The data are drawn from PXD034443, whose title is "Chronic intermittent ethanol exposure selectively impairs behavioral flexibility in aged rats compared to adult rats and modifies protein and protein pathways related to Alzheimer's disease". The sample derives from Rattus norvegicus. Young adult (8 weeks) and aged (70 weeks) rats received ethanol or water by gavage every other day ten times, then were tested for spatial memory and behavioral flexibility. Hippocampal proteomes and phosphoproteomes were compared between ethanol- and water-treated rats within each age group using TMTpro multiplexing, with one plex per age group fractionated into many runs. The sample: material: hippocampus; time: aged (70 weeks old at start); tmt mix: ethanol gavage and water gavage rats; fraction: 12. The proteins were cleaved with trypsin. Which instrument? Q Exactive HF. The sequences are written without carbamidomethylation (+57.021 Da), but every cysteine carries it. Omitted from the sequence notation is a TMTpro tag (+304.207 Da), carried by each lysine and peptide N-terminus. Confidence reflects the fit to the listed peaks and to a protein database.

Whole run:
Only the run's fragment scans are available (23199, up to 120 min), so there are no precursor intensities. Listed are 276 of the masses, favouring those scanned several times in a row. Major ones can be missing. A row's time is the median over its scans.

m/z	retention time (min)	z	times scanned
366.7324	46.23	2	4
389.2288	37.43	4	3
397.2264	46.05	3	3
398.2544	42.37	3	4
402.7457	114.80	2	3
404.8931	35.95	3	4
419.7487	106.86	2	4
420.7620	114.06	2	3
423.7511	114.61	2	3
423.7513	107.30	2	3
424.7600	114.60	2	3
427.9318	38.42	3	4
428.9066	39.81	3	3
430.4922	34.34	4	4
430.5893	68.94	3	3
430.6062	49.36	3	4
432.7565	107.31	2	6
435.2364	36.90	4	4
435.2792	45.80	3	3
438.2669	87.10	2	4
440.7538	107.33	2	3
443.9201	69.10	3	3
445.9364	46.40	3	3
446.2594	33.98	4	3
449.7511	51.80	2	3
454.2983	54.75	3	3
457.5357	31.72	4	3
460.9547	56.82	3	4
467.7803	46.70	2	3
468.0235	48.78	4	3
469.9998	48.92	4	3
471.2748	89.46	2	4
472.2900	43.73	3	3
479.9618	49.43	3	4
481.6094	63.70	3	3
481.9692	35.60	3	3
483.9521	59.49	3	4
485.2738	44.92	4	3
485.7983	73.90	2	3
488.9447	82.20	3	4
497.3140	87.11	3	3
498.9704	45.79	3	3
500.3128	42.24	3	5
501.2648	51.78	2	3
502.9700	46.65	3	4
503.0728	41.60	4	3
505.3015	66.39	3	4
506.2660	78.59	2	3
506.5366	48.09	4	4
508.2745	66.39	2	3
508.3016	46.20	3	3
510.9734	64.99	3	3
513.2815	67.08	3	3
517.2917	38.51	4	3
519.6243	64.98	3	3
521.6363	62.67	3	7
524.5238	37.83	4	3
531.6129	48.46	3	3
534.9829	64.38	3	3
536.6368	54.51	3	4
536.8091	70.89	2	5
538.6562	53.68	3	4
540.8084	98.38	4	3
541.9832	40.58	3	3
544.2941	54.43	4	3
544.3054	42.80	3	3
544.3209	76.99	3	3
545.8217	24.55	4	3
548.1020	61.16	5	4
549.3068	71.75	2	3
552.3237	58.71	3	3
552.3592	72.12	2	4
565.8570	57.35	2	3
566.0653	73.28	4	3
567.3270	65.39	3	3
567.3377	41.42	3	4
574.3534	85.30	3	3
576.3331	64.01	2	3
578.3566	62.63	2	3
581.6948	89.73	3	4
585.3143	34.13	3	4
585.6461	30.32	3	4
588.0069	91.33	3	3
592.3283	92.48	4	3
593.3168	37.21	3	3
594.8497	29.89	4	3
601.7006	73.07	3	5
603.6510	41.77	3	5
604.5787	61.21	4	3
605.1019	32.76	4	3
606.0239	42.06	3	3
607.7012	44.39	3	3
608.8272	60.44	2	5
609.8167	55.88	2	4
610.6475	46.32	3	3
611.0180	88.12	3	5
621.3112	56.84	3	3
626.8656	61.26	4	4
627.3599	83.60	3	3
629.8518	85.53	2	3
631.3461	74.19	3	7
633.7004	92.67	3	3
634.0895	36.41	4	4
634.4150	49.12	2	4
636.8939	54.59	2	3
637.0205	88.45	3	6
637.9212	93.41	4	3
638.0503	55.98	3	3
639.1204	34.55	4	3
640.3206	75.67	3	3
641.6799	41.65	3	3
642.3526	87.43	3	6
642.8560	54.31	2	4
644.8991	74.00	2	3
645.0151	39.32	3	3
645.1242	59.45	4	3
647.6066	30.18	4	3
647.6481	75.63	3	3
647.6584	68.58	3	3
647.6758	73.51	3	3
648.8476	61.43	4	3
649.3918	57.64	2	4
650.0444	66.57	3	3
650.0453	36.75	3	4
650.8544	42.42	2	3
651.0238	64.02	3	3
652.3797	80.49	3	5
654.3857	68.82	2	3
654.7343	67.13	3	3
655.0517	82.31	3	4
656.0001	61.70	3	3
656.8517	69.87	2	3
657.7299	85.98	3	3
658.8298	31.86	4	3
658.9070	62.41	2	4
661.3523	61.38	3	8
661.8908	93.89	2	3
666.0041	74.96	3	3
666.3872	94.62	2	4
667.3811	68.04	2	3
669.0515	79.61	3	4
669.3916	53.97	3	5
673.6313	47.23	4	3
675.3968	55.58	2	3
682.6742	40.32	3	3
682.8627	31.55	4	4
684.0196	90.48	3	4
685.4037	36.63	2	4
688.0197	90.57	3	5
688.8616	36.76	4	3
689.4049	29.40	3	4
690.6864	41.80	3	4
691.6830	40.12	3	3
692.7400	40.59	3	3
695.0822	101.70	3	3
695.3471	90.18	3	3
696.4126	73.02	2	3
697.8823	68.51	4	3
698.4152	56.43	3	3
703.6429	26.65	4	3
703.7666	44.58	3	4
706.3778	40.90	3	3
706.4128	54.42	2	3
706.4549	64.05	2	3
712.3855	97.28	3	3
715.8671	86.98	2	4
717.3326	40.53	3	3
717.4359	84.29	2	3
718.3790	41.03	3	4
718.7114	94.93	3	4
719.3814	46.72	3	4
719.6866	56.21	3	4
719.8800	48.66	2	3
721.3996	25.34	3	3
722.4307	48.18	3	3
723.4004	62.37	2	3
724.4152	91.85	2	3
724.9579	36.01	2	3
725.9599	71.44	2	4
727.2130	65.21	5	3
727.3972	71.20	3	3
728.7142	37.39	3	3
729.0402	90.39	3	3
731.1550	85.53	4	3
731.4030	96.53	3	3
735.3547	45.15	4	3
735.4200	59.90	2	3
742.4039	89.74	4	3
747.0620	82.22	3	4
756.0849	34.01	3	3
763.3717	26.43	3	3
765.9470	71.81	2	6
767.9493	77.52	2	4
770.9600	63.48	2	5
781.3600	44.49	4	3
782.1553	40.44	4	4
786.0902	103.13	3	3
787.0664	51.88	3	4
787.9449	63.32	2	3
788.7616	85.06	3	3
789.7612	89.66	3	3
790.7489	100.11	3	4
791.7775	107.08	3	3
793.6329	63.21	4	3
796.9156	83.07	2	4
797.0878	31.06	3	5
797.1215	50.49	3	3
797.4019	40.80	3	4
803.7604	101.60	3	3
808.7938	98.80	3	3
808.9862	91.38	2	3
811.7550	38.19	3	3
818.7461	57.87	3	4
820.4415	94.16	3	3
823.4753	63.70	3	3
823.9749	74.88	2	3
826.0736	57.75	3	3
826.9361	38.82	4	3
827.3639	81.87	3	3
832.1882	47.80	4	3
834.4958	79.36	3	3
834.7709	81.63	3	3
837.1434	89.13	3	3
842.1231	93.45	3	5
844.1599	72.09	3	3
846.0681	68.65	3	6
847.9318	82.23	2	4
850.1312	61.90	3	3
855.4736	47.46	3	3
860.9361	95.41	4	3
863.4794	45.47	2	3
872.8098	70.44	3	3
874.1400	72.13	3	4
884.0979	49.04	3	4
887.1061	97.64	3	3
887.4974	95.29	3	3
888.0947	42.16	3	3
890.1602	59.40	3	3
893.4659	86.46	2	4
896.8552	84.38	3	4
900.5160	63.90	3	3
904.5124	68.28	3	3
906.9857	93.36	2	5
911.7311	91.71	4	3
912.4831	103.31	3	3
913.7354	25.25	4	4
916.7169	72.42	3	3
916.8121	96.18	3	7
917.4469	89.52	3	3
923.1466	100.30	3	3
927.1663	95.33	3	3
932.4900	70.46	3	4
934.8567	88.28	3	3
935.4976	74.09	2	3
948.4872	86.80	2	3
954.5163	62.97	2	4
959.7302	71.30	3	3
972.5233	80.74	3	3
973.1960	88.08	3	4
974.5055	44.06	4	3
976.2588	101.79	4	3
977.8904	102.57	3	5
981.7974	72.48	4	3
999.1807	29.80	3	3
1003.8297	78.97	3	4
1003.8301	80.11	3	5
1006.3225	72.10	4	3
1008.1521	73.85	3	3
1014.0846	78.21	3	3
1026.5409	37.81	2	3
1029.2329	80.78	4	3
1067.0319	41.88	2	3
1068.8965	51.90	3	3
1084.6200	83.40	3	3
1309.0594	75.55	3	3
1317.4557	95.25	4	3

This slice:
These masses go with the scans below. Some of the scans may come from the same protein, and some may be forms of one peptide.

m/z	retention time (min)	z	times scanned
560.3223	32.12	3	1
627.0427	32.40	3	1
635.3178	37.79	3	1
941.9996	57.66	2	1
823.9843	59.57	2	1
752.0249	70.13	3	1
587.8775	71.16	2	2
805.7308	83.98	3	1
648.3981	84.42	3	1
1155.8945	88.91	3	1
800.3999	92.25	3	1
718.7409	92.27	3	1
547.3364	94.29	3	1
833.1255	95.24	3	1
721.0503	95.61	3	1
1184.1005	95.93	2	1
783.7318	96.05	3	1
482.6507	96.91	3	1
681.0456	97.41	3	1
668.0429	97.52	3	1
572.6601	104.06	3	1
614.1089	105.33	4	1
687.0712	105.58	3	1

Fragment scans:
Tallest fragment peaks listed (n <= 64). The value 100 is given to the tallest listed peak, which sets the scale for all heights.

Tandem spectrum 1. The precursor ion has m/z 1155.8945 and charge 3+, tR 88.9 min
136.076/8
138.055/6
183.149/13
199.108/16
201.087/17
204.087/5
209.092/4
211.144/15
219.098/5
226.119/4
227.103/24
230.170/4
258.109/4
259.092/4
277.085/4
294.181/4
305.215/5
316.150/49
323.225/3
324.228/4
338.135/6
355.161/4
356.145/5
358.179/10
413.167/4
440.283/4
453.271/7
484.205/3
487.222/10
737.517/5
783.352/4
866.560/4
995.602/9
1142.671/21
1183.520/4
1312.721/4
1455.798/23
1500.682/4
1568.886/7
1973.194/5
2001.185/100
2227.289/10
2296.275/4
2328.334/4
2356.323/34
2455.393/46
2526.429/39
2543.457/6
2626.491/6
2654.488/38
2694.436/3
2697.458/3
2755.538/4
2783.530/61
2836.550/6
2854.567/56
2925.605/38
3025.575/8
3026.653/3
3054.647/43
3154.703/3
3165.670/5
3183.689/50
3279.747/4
Sequence: none found

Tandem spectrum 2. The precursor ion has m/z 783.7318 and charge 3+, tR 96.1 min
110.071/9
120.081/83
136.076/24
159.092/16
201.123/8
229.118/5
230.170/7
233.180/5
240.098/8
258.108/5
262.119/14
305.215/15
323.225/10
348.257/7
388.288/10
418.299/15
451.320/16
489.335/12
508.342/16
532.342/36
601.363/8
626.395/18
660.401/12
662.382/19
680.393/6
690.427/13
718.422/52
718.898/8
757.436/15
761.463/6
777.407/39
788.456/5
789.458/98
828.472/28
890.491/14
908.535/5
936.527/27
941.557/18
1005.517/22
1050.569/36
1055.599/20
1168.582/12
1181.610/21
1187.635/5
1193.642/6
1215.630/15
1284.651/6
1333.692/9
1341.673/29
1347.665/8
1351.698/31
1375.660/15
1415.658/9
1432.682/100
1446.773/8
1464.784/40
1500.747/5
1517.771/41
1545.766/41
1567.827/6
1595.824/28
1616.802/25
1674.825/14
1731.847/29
Sequence: LNWAFNMYDLD(-h2o)GDGK
Confidence: low, 45%
Runners-up: LNWAFNMYDLDGD(-h2o)GK (low, 40%)
Protein: Visinin-like protein 1 (Vsnl1, P62762)
Explained peaks (first sequence): 120.081: Imm-F; 136.076: Imm-Y; 159.092: Imm-W; 201.123: int. DL-CO; 229.118: int. DL; 262.119: int. FN; 305.215: intact tag; 418.299: b1+; 451.320: y1+; 508.342: y2+; 532.342: b2+; 662.382: y4-H2O+; 680.393: y4+; 690.427: a3+; 718.422: b3+; 761.463: a4+; 777.407: y5+; 789.458: b4+; 890.491: y6+; 908.535: a5+; 936.527: b5+; 1005.517: y7+; 1050.569: b6+; 1168.582: y8+; 1181.610: b7+

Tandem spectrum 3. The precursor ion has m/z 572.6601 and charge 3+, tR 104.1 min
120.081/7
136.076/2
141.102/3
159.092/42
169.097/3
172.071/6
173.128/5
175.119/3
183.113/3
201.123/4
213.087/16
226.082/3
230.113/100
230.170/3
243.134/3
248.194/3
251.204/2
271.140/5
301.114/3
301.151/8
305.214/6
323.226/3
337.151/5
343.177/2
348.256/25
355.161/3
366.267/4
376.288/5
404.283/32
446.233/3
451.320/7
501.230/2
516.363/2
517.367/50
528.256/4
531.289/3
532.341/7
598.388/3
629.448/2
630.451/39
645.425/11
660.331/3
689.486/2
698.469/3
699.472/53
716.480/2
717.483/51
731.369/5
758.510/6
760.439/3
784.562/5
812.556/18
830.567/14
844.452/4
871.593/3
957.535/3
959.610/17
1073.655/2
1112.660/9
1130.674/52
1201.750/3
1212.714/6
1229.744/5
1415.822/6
Sequence: VLLSLENGVWAPN
Confidence: high, 99%
Protein: Fatty acid synthase (Fasn, P12785)
Explained peaks: 141.102: int. AP-CO; 159.092: Imm-W; 169.097: int. AP; 172.071: int. NG; 173.128: int. LS-CO; 183.113: int. LS-H2O; 201.123: int. LS; 213.087: y2-NH3+; 230.113: y2+; 243.134: int. LE; 271.140: int. NGV; 301.114: int. ENG; 301.151: y3+; 305.214: intact tag; 343.177: int. GVW; 376.288: a1+; 404.283: b1+; 517.367: b2+; 630.451: b3+; 689.486: a4+; 699.472: b4-H2O+; 717.483: b4+; 812.556: b5-H2O+; 830.567: b5+; 959.610: b6+; 1073.655: b7+; 1112.660: b8-H2O+; 1130.674: b8+; 1201.750: a9+; 1212.714: b9-NH3+; 1229.744: b9+; 1415.822: b10+

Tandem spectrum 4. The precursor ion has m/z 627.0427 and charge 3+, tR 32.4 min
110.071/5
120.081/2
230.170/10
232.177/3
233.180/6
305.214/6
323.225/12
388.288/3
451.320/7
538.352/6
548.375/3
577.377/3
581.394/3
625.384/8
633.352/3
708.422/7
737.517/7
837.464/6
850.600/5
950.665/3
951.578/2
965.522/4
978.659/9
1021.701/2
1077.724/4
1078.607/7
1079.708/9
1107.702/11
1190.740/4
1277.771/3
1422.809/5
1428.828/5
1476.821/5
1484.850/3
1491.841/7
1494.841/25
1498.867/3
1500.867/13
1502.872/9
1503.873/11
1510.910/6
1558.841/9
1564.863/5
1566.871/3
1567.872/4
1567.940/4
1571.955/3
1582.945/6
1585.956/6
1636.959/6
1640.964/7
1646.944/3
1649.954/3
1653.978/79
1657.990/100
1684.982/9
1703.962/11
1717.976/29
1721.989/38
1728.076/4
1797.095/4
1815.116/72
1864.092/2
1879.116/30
Sequence: KLQEM(ox)SSK
Confidence: fairly high, 90%
Protein: Fatty acid synthase (Fasn, P12785)
Explained peaks: 305.214: intact tag; 451.320: y1+; 538.352: y2+; 625.384: y3+; 708.422: y4-CH4SO+; 737.517: b1+; 837.464: y5-CH4SO+; 850.600: b2+; 950.665: a3+; 965.522: y6-CH4SO+; 978.659: b3+; 1078.607: y7-CH4SO+; 1079.708: a4+; 1107.702: b4+; 1190.740: b5-CH4SO+; 1277.771: b6-CH4SO+; 1879.116: prec+

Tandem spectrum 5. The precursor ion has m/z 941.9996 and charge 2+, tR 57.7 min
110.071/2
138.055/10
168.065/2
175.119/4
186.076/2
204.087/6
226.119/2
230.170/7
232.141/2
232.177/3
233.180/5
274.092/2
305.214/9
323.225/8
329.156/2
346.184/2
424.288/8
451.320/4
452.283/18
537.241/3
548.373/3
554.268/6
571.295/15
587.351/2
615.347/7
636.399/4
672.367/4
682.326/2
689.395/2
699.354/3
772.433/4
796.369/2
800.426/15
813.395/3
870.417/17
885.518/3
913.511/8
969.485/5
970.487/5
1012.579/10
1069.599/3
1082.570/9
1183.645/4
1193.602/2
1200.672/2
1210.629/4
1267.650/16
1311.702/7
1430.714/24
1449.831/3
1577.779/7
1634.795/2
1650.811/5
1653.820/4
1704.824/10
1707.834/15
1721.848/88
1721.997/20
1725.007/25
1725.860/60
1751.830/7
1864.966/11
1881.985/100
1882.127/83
Sequence: FYGQLVGNQPQNGR isolated at M+1
Confidence: high, 99%
Protein: E3 ubiquitin-protein ligase (Dtx3, A0A0G2JYQ5)
Explained peaks: 175.119: y1+; 232.141: y2+; 305.214: intact tag; 329.156: y3-NH3+; 346.184: y3+; 424.288: a1+; 452.283: b1+; 554.268: y5-NH3+; 571.295: y5+; 587.351: a2+; 615.347: b2+; 672.367: b3+; 682.326: y6-NH3+; 699.354: y6+; 772.433: a4+; 796.369: y7-NH3+; 800.426: b4+; 813.395: y7+; 870.417: y8+; 885.518: a5+; 913.511: b5+; 969.485: y9+; 970.487: y9+ 13C; 1012.579: b6+; 1069.599: b7+; 1082.570: y10+; 1183.645: b8+; 1193.602: y11-NH3+; 1210.629: y11+; 1267.650: y12+; 1311.702: b9+; 1430.714: y13+; 1881.985: prec+

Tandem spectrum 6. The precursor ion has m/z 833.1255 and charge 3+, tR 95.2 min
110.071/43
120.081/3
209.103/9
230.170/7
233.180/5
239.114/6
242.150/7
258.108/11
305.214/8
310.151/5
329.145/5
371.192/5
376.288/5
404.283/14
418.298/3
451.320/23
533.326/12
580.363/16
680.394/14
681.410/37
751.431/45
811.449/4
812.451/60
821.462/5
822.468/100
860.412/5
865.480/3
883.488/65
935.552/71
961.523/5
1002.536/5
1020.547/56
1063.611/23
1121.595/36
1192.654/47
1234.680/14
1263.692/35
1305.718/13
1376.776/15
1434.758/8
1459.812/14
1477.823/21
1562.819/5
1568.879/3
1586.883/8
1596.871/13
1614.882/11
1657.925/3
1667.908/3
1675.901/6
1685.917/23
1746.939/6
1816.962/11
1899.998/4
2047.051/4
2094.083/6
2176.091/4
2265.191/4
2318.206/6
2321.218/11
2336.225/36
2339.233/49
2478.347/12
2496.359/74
Sequence: VEFAALQEALTHAMTEK
Confidence: high, 99%
Protein: Nuclear mitotic apparatus protein 1 (Numa1, F1LW91)
Explained peaks: 110.071: Imm-H; 120.081: Imm-F; 209.103: int. HA; 239.114: int. TH; 242.150: int. LQ; 258.108: int. QE; 305.214: intact tag; 310.151: int. THA; 329.145: int. QEA; 371.192: int. LQE; 376.288: a1+; 404.283: b1+; 451.320: y1+; 533.326: b2+; 580.363: y2+; 680.394: b3+; 681.410: y3+; 751.431: b4+; 812.451: y4+; 822.468: b5+; 865.480: y5-H2O+; 883.488: y5+; 935.552: b6+; 1002.536: y6-H2O+; 1020.547: y6+; 1063.611: b7+; 1121.595: y7+; 1192.654: b8+; 1234.680: y8+; 1263.692: b9+; 1305.718: y9+; 1376.776: b10+; 1434.758: y10+; 1459.812: b11-H2O+; 1477.823: b11+; 1562.819: y11+; 1586.883: a12+; 1596.871: b12-H2O+; 1614.882: b12+; 1657.925: a13+; 1667.908: b13-H2O+; 1675.901: y12+; 1685.917: b13+; 1746.939: y13+; 1816.962: b14+; 1899.998: b15-H2O+; 2047.051: b16+; 2094.083: y16+

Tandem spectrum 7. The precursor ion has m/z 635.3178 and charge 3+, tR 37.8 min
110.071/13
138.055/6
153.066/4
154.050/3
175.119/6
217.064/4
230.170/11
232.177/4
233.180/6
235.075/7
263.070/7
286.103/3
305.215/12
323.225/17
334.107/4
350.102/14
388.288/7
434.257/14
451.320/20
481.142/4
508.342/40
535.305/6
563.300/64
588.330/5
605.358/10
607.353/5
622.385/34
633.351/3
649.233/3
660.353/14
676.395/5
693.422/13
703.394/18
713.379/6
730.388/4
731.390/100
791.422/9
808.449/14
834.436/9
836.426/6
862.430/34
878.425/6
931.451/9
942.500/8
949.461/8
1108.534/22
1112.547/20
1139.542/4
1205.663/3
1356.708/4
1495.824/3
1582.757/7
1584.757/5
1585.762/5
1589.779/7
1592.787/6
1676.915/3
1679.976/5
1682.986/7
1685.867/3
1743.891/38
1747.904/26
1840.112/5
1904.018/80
Sequence: EEPAMSM(ox)DANGK
Confidence: high, 99%
Protein: Coatomer subunit beta' (Copb2, O35142)
Explained peaks: 217.064: int. SM(ox)-H2O; 235.075: int. SM(ox); 263.070: int. M(ox)D; 305.215: intact tag; 334.107: int. M(ox)DA; 350.102: int. SM(ox)D; 434.257: b1+; 451.320: y1+; 481.142: int. MSM(ox)D; 508.342: y2+; 535.305: a2+; 563.300: b2+; 605.358: y3-NH3+; 622.385: y3+; 649.233: int. PAMSM(ox)D; 660.353: b3+; 676.395: y4-NH3+; 693.422: y4+; 703.394: a4+; 713.379: b4-H2O+; 731.390: b4+; 791.422: y5-NH3+; 808.449: y5+; 834.436: a5+; 862.430: b5+; 931.451: b6-H2O+; 949.461: b6+

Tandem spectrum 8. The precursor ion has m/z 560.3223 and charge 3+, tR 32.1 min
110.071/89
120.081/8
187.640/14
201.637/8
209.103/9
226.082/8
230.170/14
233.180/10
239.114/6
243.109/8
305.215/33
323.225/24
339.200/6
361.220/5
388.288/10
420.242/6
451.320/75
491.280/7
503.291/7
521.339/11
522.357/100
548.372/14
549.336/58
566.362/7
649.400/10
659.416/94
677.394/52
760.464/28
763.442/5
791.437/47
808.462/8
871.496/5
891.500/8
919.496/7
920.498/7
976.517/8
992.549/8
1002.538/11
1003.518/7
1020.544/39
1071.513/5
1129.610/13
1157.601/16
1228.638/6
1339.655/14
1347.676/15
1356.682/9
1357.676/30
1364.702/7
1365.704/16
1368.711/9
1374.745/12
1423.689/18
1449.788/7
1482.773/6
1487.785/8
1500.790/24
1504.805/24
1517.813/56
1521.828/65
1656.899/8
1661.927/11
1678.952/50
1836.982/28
Sequence: PFQNQTHAK
Confidence: high, 99%
Protein: Mitogen-activated protein kinase 8 (Mapk8, P49185) (or a close relative)
Explained peaks: 110.071: Imm-H; 120.081: Imm-F; 209.103: int. HA; 239.114: int. TH; 243.109: int. QN; 305.215: intact tag; 451.320: y1+; 521.339: a2+; 522.357: y2+; 549.336: b2+; 649.400: a3+; 659.416: y3+; 677.394: b3+; 760.464: y4+; 763.442: a4+; 791.437: b4+; 871.496: y5-NH3+; 891.500: a5+; 919.496: b5+; 920.498: b5+ 13C; 992.549: a6+; 1002.538: b6-H2O+; 1003.518: b6-NH3+; 1020.544: b6+; 1129.610: a7+; 1157.601: b7+; 1228.638: b8+; 1678.952: prec+

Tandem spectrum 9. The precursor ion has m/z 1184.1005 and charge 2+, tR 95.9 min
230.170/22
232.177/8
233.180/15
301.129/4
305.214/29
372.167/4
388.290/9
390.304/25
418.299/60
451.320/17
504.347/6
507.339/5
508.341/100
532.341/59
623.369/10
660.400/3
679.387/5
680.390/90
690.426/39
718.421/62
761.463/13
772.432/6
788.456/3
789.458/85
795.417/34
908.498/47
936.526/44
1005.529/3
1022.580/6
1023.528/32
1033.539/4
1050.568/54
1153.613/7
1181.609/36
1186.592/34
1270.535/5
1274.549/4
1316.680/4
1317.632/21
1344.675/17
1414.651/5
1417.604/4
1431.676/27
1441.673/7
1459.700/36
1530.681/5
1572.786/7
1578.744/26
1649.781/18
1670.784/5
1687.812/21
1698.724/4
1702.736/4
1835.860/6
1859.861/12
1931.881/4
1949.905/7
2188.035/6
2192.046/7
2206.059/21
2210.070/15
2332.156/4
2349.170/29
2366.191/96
Sequence: LNWAFNMYDLDGDGK
Confidence: high, 99%
Protein: Visinin-like protein 1 (Vsnl1, P62762)
Explained peaks: 301.129: int. NW; 305.214: intact tag; 372.167: int. NWA; 390.304: a1+; 418.299: b1+; 451.320: y1+; 504.347: a2+; 508.341: y2+; 532.341: b2+; 623.369: y3+; 680.390: y4+; 690.426: a3+; 718.421: b3+; 761.463: a4+; 772.432: b4-NH3+; 789.458: b4+; 795.417: y5+; 908.498: y6+; 936.526: b5+; 1022.580: a6+; 1023.528: y7+; 1033.539: b6-NH3+; 1050.568: b6+; 1153.613: a7+; 1181.609: b7+; 1186.592: y8+; 1316.680: a8+; 1317.632: y9+; 1344.675: b8+; 1414.651: y10-NH3+; 1431.676: y10+; 1459.700: b9+; 1572.786: b10+; 1578.744: y11+; 1649.781: y12+; 1670.784: b11-NH3+; 1687.812: b11+; 1835.860: y13+; 1859.861: b13+; 1931.881: y14-H2O+; 1949.905: y14+

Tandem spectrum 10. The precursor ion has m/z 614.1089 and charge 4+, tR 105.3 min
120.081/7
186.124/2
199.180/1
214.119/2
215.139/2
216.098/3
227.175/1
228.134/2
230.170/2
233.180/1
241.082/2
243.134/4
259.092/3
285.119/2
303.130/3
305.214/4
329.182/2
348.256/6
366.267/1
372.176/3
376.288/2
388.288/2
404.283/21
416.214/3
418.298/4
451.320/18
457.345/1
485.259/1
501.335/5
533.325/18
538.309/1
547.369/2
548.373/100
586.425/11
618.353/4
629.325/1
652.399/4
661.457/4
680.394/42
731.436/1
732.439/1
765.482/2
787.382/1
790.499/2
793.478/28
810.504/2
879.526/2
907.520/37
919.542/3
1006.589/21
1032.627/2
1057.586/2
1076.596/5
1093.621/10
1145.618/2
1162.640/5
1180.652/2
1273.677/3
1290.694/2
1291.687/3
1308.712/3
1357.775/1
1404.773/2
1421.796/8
Sequence: IDFLNVSSQLLEELPK
Confidence: high, 99%
Protein: Exocyst complex component 1 (Exoc1, A0A8I5ZLJ5)
Explained peaks: 120.081: Imm-F; 186.124: int. NV-CO; 199.180: int. LL-CO; 214.119: int. NV; 215.139: int. LE-CO; 216.098: int. SQ; 227.175: int. LL; 228.134: int. LN; 241.082: int. EE-H2O; 243.134: int. LE; 259.092: int. EE; 285.119: int. SSQ-H2O; 303.130: int. SSQ; 305.214: intact tag; 329.182: int. SQL; 372.176: int. LEE; 416.214: int. SSQL; 418.298: b1+; 451.320: y1+; 485.259: int. LLEE; 533.325: b2+; 548.373: y2+; 652.399: a3+; 661.457: y3+; 680.394: b3+; 765.482: a4+; 790.499: y4+; 793.478: b4+; 879.526: a5+; 907.520: b5+; 919.542: y5+; 1006.589: b6+; 1032.627: y6+; 1076.596: b7-NH3+; 1093.621: b7+; 1162.640: b8-H2O+; 1180.652: b8+; 1290.694: b9-H2O+; 1291.687: b9-NH3+; 1308.712: b9+; 1404.773: b10-NH3+; 1421.796: b10+

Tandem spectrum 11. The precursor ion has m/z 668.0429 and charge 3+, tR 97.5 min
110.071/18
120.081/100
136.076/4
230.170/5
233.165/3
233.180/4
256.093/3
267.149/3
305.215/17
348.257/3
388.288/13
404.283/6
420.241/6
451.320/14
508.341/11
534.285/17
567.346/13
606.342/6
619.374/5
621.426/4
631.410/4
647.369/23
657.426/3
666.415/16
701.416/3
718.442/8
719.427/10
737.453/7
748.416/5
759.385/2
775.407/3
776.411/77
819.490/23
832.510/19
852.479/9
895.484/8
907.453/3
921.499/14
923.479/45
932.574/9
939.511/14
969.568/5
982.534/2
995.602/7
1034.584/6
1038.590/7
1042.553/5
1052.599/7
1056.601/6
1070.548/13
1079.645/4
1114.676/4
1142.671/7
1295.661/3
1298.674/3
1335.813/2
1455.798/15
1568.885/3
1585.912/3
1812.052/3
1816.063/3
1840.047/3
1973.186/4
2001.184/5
Sequence: DNLEFFLTN(-nh3)LGK
Confidence: medium, 75%
Runners-up: something unlisted (very low, 25%)
Protein: Fatty acid synthase (Fasn, P12785), if the peptide is right
Explained peaks: 120.081: Imm-F; 305.215: intact tag; 420.241: b1+; 451.320: y1+; 508.341: y2+; 534.285: b2+; 619.374: a3+; 621.426: y3+; 647.369: b3+; 701.416: y4-NH3+; 718.442: y4+; 748.416: a4+; 759.385: b4-NH3+; 776.411: b4+; 819.490: y5+; 895.484: a5+; 923.479: b5+; 932.574: y6+; 1042.553: a6+; 1070.548: b6+; 1079.645: y7+

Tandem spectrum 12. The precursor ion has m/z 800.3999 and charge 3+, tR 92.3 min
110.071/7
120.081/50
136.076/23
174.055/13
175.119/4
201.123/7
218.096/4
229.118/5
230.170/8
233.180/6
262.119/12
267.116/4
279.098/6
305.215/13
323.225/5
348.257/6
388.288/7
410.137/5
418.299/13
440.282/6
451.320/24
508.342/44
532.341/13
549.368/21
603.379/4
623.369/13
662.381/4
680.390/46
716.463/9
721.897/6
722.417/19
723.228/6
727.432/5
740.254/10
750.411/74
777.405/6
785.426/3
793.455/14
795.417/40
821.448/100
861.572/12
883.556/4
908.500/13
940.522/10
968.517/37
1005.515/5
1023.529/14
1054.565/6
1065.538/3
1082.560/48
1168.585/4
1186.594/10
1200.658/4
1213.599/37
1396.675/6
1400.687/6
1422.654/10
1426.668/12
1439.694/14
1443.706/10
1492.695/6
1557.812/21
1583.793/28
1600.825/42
Compared with scan 9, the neutral mass is about 31.99 Da heavier. Shared peaks include scan 9's y1+, y2+, y3+, y4+, y5+, y6+, y7+ and y8+. Moved by the same mass: scan 9's b3+ to 750.411, b4+ to 821.448, b5+ to 968.517, b6+ to 1082.560, b7+ to 1213.599.
Sequence: LNW(diox)AFNMYDLDGDGK
Confidence: fairly high, 90%
Protein: Visinin-like protein 1 (Vsnl1, P62762)
Explained peaks: 120.081: Imm-F; 136.076: Imm-Y; 201.123: int. DL-CO; 229.118: int. DL; 262.119: int. FN; 279.098: int. YD; 305.215: intact tag; 410.137: int. MYD; 418.299: b1+; 451.320: y1+; 508.342: y2+; 532.341: b2+; 623.369: y3+; 662.381: y4-H2O+; 680.390: y4+; 722.417: a3+; 750.411: b3+; 777.405: y5-H2O+; 793.455: a4+; 795.417: y5+; 821.448: b4+; 908.500: y6+; 940.522: a5+; 968.517: b5+; 1005.515: y7-H2O+; 1023.529: y7+; 1054.565: a6+; 1065.538: b6-NH3+; 1082.560: b6+; 1168.585: y8-H2O+; 1186.594: y8+; 1213.599: b7+

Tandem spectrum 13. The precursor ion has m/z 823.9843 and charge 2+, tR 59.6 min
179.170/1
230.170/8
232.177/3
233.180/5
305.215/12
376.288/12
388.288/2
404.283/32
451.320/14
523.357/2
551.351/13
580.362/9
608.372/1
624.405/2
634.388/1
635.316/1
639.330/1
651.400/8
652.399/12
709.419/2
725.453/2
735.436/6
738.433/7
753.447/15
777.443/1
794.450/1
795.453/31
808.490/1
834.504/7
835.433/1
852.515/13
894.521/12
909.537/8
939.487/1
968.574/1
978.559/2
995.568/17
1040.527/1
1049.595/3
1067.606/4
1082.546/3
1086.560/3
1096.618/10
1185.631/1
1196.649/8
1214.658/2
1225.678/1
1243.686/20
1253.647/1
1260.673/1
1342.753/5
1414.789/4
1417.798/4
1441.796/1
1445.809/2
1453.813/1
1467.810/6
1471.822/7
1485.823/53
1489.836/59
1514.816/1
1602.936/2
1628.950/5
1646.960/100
Sequence: VFTTVGSAEK
Confidence: high, 99%
Protein: Fatty acid synthase (Fasn, P12785)
Explained peaks: 305.215: intact tag; 376.288: a1+; 404.283: b1+; 451.320: y1+; 523.357: a2+; 551.351: b2+; 580.362: y2+; 624.405: a3+; 634.388: b3-H2O+; 651.400: y3+; 652.399: b3+; 725.453: a4+; 735.436: b4-H2O+; 738.433: y4+; 753.447: b4+; 777.443: y5-H2O+; 795.453: y5+; 834.504: b5-H2O+; 852.515: b5+; 894.521: y6+; 909.537: b6+; 978.559: b7-H2O+; 995.568: y7+; 1049.595: b8-H2O+; 1067.606: b8+; 1096.618: y8+; 1196.649: b9+; 1225.678: y9-H2O+; 1243.686: y9+; 1646.960: prec+

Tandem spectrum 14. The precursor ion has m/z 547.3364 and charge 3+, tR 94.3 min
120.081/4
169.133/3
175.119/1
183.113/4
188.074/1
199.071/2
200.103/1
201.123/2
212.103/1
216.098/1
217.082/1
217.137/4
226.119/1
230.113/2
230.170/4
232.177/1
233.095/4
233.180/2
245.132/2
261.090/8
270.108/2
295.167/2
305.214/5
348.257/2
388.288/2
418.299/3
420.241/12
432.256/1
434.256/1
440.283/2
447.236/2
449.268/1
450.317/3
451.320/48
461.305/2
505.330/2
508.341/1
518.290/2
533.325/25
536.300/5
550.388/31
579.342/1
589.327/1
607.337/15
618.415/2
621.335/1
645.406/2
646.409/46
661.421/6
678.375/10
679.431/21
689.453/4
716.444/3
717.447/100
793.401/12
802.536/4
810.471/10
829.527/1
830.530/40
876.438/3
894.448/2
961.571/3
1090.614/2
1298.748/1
Sequence: DILALMEVK
Confidence: high, 99%
Protein: THAP domain-containing protein 11 (Thap11, D3ZHX2)
Explained peaks: 217.137: int. LM-CO; 233.095: int. ME-CO; 245.132: int. LM; 261.090: int. ME; 305.214: intact tag; 420.241: b1+; 451.320: y1+; 505.330: a2+; 533.325: b2+; 550.388: y2+; 618.415: a3+; 646.409: b3+; 661.421: y3-H2O+; 679.431: y3+; 689.453: a4+; 717.447: b4+; 802.536: a5+; 810.471: y4+; 830.530: b5+; 961.571: b6+; 1090.614: b7+

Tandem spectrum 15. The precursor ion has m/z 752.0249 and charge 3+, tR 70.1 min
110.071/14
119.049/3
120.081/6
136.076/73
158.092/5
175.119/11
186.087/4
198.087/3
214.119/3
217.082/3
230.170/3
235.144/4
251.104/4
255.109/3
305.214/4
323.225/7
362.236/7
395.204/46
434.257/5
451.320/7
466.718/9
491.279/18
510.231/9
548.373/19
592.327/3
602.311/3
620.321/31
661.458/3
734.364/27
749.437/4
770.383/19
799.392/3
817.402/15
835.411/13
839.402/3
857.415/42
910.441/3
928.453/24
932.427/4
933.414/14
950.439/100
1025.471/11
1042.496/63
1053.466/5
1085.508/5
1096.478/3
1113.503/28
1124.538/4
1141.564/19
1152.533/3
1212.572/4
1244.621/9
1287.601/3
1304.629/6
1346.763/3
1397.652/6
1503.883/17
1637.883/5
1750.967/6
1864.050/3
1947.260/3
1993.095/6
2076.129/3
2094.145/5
Sequence: GEENTDYVNASFIDGYR
Confidence: high, 99%
Protein: Receptor-type tyrosine-protein phosphatase alpha (Ptpra, A0A8J8YBN3)
Explained peaks: 120.081: Imm-F; 136.076: Imm-Y; 158.092: y1-NH3+; 175.119: y1+; 186.087: int. NA; 214.119: int. VN; 217.082: int. TD; 305.214: intact tag; 362.236: b1+; 395.204: y3+; 491.279: b2+; 510.231: y4+; 592.327: a3+; 602.311: b3-H2O+; 620.321: b3+; 734.364: b4+; 770.383: y6+; 817.402: b5-H2O+; 835.411: b5+; 839.402: y7-H2O+; 857.415: y7+; 910.441: y8-H2O+; 928.453: y8+; 932.427: b6-H2O+; 933.414: b6-NH3+; 950.439: b6+; 1025.471: y9-NH3+; 1042.496: y9+; 1085.508: a7+; 1096.478: b7-NH3+; 1113.503: b7+; 1124.538: y10-NH3+; 1141.564: y10+; 1212.572: b8+; 1287.601: y11-NH3+; 1304.629: y11+; 1397.652: b10+

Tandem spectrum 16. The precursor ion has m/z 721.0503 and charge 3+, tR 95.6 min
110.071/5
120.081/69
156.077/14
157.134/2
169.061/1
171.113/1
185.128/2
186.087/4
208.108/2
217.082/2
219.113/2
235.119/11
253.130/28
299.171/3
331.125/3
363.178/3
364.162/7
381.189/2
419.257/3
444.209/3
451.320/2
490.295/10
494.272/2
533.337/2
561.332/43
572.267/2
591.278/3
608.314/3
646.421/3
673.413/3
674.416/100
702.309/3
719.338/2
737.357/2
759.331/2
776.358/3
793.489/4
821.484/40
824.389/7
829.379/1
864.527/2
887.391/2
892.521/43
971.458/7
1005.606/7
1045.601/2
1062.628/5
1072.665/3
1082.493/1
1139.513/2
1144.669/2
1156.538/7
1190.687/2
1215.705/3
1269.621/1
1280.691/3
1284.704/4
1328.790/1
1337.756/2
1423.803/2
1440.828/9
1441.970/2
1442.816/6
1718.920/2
Sequence: NAALFALGQFSENLQPH
Confidence: high, 99%
Protein: Importin 4 (Predicted), isoform CRA_b (Ipo4, A6KH24)
Explained peaks: 110.071: Imm-H; 120.081: Imm-F; 156.077: y1+; 157.134: int. AL-CO; 171.113: int. LG; 185.128: int. AL; 186.087: int. GQ; 217.082: int. SE; 219.113: int. FA; 235.119: y2-H2O+; 253.130: y2+; 299.171: int. LGQ; 331.125: int. SEN; 363.178: y3-H2O+; 364.162: y3-NH3+; 381.189: y3+; 419.257: b1+; 444.209: int. SENL; 490.295: b2+; 494.272: y4+; 533.337: a3+; 561.332: b3+; 608.314: y5+; 646.421: a4+; 674.416: b4+; 737.357: y6+; 793.489: a5+; 821.484: b5+; 824.389: y7+; 864.527: a6+; 892.521: b6+; 971.458: y8+; 1005.606: b7+; 1045.601: b8-NH3+; 1062.628: b8+; 1082.493: y9-NH3+; 1139.513: y10-NH3+; 1156.538: y10+; 1190.687: b9+; 1269.621: y11+; 1337.756: b10+

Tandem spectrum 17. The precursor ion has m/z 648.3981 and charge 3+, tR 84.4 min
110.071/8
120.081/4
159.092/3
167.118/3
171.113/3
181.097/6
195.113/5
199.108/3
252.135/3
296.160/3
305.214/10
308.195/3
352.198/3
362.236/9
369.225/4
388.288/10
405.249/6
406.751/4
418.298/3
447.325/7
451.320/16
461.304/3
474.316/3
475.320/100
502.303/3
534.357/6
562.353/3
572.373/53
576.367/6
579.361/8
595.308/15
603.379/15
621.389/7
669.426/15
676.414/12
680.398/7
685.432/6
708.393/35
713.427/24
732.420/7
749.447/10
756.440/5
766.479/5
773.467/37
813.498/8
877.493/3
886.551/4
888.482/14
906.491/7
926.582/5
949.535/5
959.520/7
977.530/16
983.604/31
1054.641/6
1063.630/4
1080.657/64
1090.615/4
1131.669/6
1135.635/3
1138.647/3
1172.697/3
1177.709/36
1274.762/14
Sequence: GLPPPPPPLPPPLPPR
Confidence: high, 99%
Protein: E3 ubiquitin-protein ligase (Dtx3, A0A0G2JYQ5)
Explained peaks: 167.118: int. PP-CO; 195.113: int. PP; 305.214: intact tag; 308.195: int. LPP; 352.198: y3-NH3+; 362.236: b1+; 369.225: y3+; 405.249: int. LPPP; 447.325: a2+; 475.320: b2+; 502.303: int. PPPPL; 572.373: b3+; 579.361: y5+; 669.426: b4+; 676.414: y6+; 756.440: y7-NH3+; 766.479: b5+; 773.467: y7+; 886.551: y8+; 983.604: y9+; 1063.630: y10-NH3+; 1080.657: y10+; 1177.709: y11+; 1274.762: y12+

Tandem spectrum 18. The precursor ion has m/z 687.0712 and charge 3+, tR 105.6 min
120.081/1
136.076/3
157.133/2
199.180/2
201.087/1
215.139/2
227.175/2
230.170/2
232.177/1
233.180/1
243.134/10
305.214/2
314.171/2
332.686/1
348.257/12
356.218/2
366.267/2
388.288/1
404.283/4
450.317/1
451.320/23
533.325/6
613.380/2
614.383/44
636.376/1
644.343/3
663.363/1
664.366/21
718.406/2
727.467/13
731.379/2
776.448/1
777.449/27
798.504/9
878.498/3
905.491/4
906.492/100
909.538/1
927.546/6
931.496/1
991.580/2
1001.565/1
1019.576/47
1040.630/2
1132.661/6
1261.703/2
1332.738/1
Sequence: VEMLEIIEAIYK
Confidence: high, 99%
Protein: Visinin-like protein 1 (Vsnl1, P62762)
Explained peaks: 136.076: Imm-Y; 199.180: int. II-CO; 201.087: int. EA; 215.139: int. LE-CO; 227.175: int. II; 243.134: int. LE; 305.214: intact tag; 314.171: int. IEA; 356.218: int. LEI; 404.283: b1+; 451.320: y1+; 533.325: b2+; 614.383: y2+; 636.376: a3+; 664.366: b3+; 727.467: y3+; 777.449: b4+; 798.504: y4+; 878.498: a5+; 906.492: b5+; 909.538: y5-H2O+; 927.546: y5+; 991.580: a6+; 1001.565: b6-H2O+; 1019.576: b6+; 1040.630: y6+; 1132.661: b7+; 1261.703: b8+; 1332.738: b9+

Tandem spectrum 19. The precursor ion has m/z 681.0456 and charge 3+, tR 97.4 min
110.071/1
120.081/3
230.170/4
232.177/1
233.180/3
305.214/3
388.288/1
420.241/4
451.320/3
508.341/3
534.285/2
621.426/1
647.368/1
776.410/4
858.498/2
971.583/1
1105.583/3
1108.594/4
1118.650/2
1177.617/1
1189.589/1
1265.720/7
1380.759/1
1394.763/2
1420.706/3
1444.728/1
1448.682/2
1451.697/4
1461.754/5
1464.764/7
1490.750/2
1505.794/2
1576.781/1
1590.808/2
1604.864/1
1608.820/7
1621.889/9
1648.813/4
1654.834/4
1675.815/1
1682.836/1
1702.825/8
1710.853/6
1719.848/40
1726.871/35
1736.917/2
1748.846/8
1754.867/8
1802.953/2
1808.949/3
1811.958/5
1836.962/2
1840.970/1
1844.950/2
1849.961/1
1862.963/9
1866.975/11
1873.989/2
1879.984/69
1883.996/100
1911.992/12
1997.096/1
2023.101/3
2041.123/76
Sequence: not identified

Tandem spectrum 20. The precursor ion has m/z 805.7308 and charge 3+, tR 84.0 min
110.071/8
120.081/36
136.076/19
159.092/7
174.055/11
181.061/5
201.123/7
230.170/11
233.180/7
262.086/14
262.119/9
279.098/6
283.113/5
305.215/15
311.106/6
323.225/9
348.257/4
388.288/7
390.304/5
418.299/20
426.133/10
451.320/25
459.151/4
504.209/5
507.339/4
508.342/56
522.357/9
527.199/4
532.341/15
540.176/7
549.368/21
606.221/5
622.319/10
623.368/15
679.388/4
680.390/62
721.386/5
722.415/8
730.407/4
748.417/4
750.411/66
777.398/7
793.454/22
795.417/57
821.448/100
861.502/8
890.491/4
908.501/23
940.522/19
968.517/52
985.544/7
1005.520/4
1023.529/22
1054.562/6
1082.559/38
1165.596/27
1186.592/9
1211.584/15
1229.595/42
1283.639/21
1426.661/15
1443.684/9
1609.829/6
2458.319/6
Relative to scan 12, the neutral mass is about 15.99 Da heavier. Recurring here: scan 12's y1+, y2+, y3+, y4+, y5+, y6+, y7+ and y8+. Moved by the same mass: that scan's b7+ to 1229.595.
Sequence: LNW(diox)AFNM(ox)YDLDGDGK
Confidence: fairly high, 90%
Protein: Visinin-like protein 1 (Vsnl1, P62762)
Explained peaks: 120.081: Imm-F; 136.076: Imm-Y; 159.092: Imm-W; 262.086: int. NM(ox); 262.119: int. FN; 279.098: int. YD; 283.113: int. M(ox)Y-CO; 305.215: intact tag; 311.106: int. M(ox)Y; 390.304: a1+; 418.299: b1+; 426.133: int. M(ox)YD; 451.320: y1+; 508.342: y2+; 532.341: b2+; 540.176: int. NM(ox)YD; 623.368: y3+; 680.390: y4+; 722.415: a3+; 750.411: b3+; 793.454: a4+; 795.417: y5+; 821.448: b4+; 890.491: y6-H2O+; 908.501: y6+; 940.522: a5+; 968.517: b5+; 1005.520: y7-H2O+; 1023.529: y7+; 1054.562: a6+; 1082.559: b6+; 1165.596: b7-CH4SO+; 1186.592: y8+; 1211.584: b7-H2O+; 1229.595: b7+; 1443.684: b9-CH4SO+

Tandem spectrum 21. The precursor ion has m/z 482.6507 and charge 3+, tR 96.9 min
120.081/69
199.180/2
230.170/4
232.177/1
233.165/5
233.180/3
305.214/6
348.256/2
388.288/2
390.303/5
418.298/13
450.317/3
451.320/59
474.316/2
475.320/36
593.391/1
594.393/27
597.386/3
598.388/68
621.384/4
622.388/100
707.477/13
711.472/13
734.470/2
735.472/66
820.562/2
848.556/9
Sequence: IGFLLFK
Confidence: medium, 80%
Runners-up: IGFILFK (very low, 15%)
Protein: G protein-coupled receptor kinase 3 (Grk3, P26819)
Explained peaks (first sequence): 120.081: Imm-F; 305.214: intact tag; 390.303: a1+; 418.298: b1+; 451.320: y1+; 475.320: b2+; 594.393: a3+; 598.388: y2+; 622.388: b3+; 707.477: a4+; 711.472: y3+; 735.472: b4+; 820.562: a5+; 848.556: b5+

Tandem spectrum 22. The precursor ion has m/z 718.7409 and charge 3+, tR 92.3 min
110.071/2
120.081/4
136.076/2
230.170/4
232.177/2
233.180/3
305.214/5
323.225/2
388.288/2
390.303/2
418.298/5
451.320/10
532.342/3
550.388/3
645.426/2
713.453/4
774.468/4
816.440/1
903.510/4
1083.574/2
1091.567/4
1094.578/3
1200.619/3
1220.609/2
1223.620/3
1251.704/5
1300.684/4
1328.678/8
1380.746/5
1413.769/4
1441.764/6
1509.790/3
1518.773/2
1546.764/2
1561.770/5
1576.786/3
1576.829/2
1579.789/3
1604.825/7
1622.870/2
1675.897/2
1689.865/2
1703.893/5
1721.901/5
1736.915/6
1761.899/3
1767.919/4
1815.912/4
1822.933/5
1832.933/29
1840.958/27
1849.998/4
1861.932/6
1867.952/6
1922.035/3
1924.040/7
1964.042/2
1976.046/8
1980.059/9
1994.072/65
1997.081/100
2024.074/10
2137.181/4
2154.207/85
Sequence: no reliable match

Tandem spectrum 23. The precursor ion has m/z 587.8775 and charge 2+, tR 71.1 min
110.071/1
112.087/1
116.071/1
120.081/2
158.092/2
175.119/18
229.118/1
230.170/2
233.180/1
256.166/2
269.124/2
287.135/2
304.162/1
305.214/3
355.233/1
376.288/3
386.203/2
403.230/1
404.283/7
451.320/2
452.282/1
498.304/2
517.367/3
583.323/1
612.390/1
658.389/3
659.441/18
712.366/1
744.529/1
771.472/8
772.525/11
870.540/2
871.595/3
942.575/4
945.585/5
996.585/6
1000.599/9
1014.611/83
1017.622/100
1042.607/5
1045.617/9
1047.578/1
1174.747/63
Sequence: VLAAIVER
Confidence: high, 99%
Protein: Phosphoacetylglucosamine mutase (Pgm3, A6I1U8)
Explained peaks: 112.087: Imm-R-NH3; 158.092: y1-NH3+; 175.119: y1+; 256.166: int. LAA; 287.135: y2-NH3+; 304.162: y2+; 305.214: intact tag; 355.233: int. AAIV; 376.288: a1+; 386.203: y3-NH3+; 403.230: y3+; 404.283: b1+; 498.304: y4-H2O+; 517.367: b2+; 658.389: y6+; 659.441: b4+; 744.529: a5+; 771.472: y7+; 772.525: b5+; 871.595: b6+; 1174.747: prec+

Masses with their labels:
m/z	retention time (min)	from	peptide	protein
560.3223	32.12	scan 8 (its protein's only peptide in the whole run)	PFQNQTHAK	Mapk8 (or a close relative) (rests on one peptide)
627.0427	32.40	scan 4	KLQEM(ox)SSK	Fasn
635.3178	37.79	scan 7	EEPAMSM(ox)DANGK	Copb2
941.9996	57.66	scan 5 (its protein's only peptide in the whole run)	FYGQLVGNQPQNGR isolated at M+1	Dtx3 (rests on one peptide)
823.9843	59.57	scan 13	VFTTVGSAEK	Fasn
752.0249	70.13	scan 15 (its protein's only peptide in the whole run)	GEENTDYVNASFIDGYR	Ptpra (rests on one peptide)
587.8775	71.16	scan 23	VLAAIVER	Pgm3
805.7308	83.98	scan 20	LNW(diox)AFNM(ox)YDLDGDGK	Vsnl1
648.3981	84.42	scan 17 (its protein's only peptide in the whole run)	GLPPPPPPLPPPLPPR	Dtx3 (rests on one peptide)
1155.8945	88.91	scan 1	unlabelled	-
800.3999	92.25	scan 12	LNW(diox)AFNMYDLDGDGK	Vsnl1
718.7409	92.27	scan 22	unlabelled	-
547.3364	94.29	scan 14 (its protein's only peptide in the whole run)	DILALMEVK	Thap11 (rests on one peptide)
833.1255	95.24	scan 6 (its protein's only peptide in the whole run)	VEFAALQEALTHAMTEK	Numa1 (rests on one peptide)
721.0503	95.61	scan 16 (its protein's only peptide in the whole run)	NAALFALGQFSENLQPH	Ipo4 (rests on one peptide)
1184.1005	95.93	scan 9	LNWAFNMYDLDGDGK	Vsnl1
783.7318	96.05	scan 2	LNWAFNMYDLD(-h2o)GDGK (site uncertain)	Vsnl1
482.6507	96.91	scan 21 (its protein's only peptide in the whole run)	IGFLLFK (I or L uncertain)	Grk3 (rests on one peptide)
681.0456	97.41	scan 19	unlabelled	-
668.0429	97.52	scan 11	DNLEFFLTN(-nh3)LGK (uncertain)	Fasn, if the peptide is right
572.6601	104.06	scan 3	VLLSLENGVWAPN	Fasn
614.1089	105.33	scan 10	IDFLNVSSQLLEELPK	Exoc1
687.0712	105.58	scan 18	VEMLEIIEAIYK	Vsnl1

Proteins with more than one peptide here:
- Scans 2, 9, 12, 18 and 20: 2 peptides of Visinin-like protein 1 (Vsnl1, P62762). These scans cover residues 101-115 and 119-130 of its 191 residues.
- Scans 3, 4 and 13: 3 peptides of Fatty acid synthase (Fasn, P12785). These scans cover residues 344-356, 1689-1698 and 2181-2188 of its 2505 residues. Scan 11 may belong here too.
- Scans 5 and 17: 2 peptides of E3 ubiquitin-protein ligase (Dtx3, A0A0G2JYQ5). These scans cover residues 137-152 and 205-218 of its 393 residues.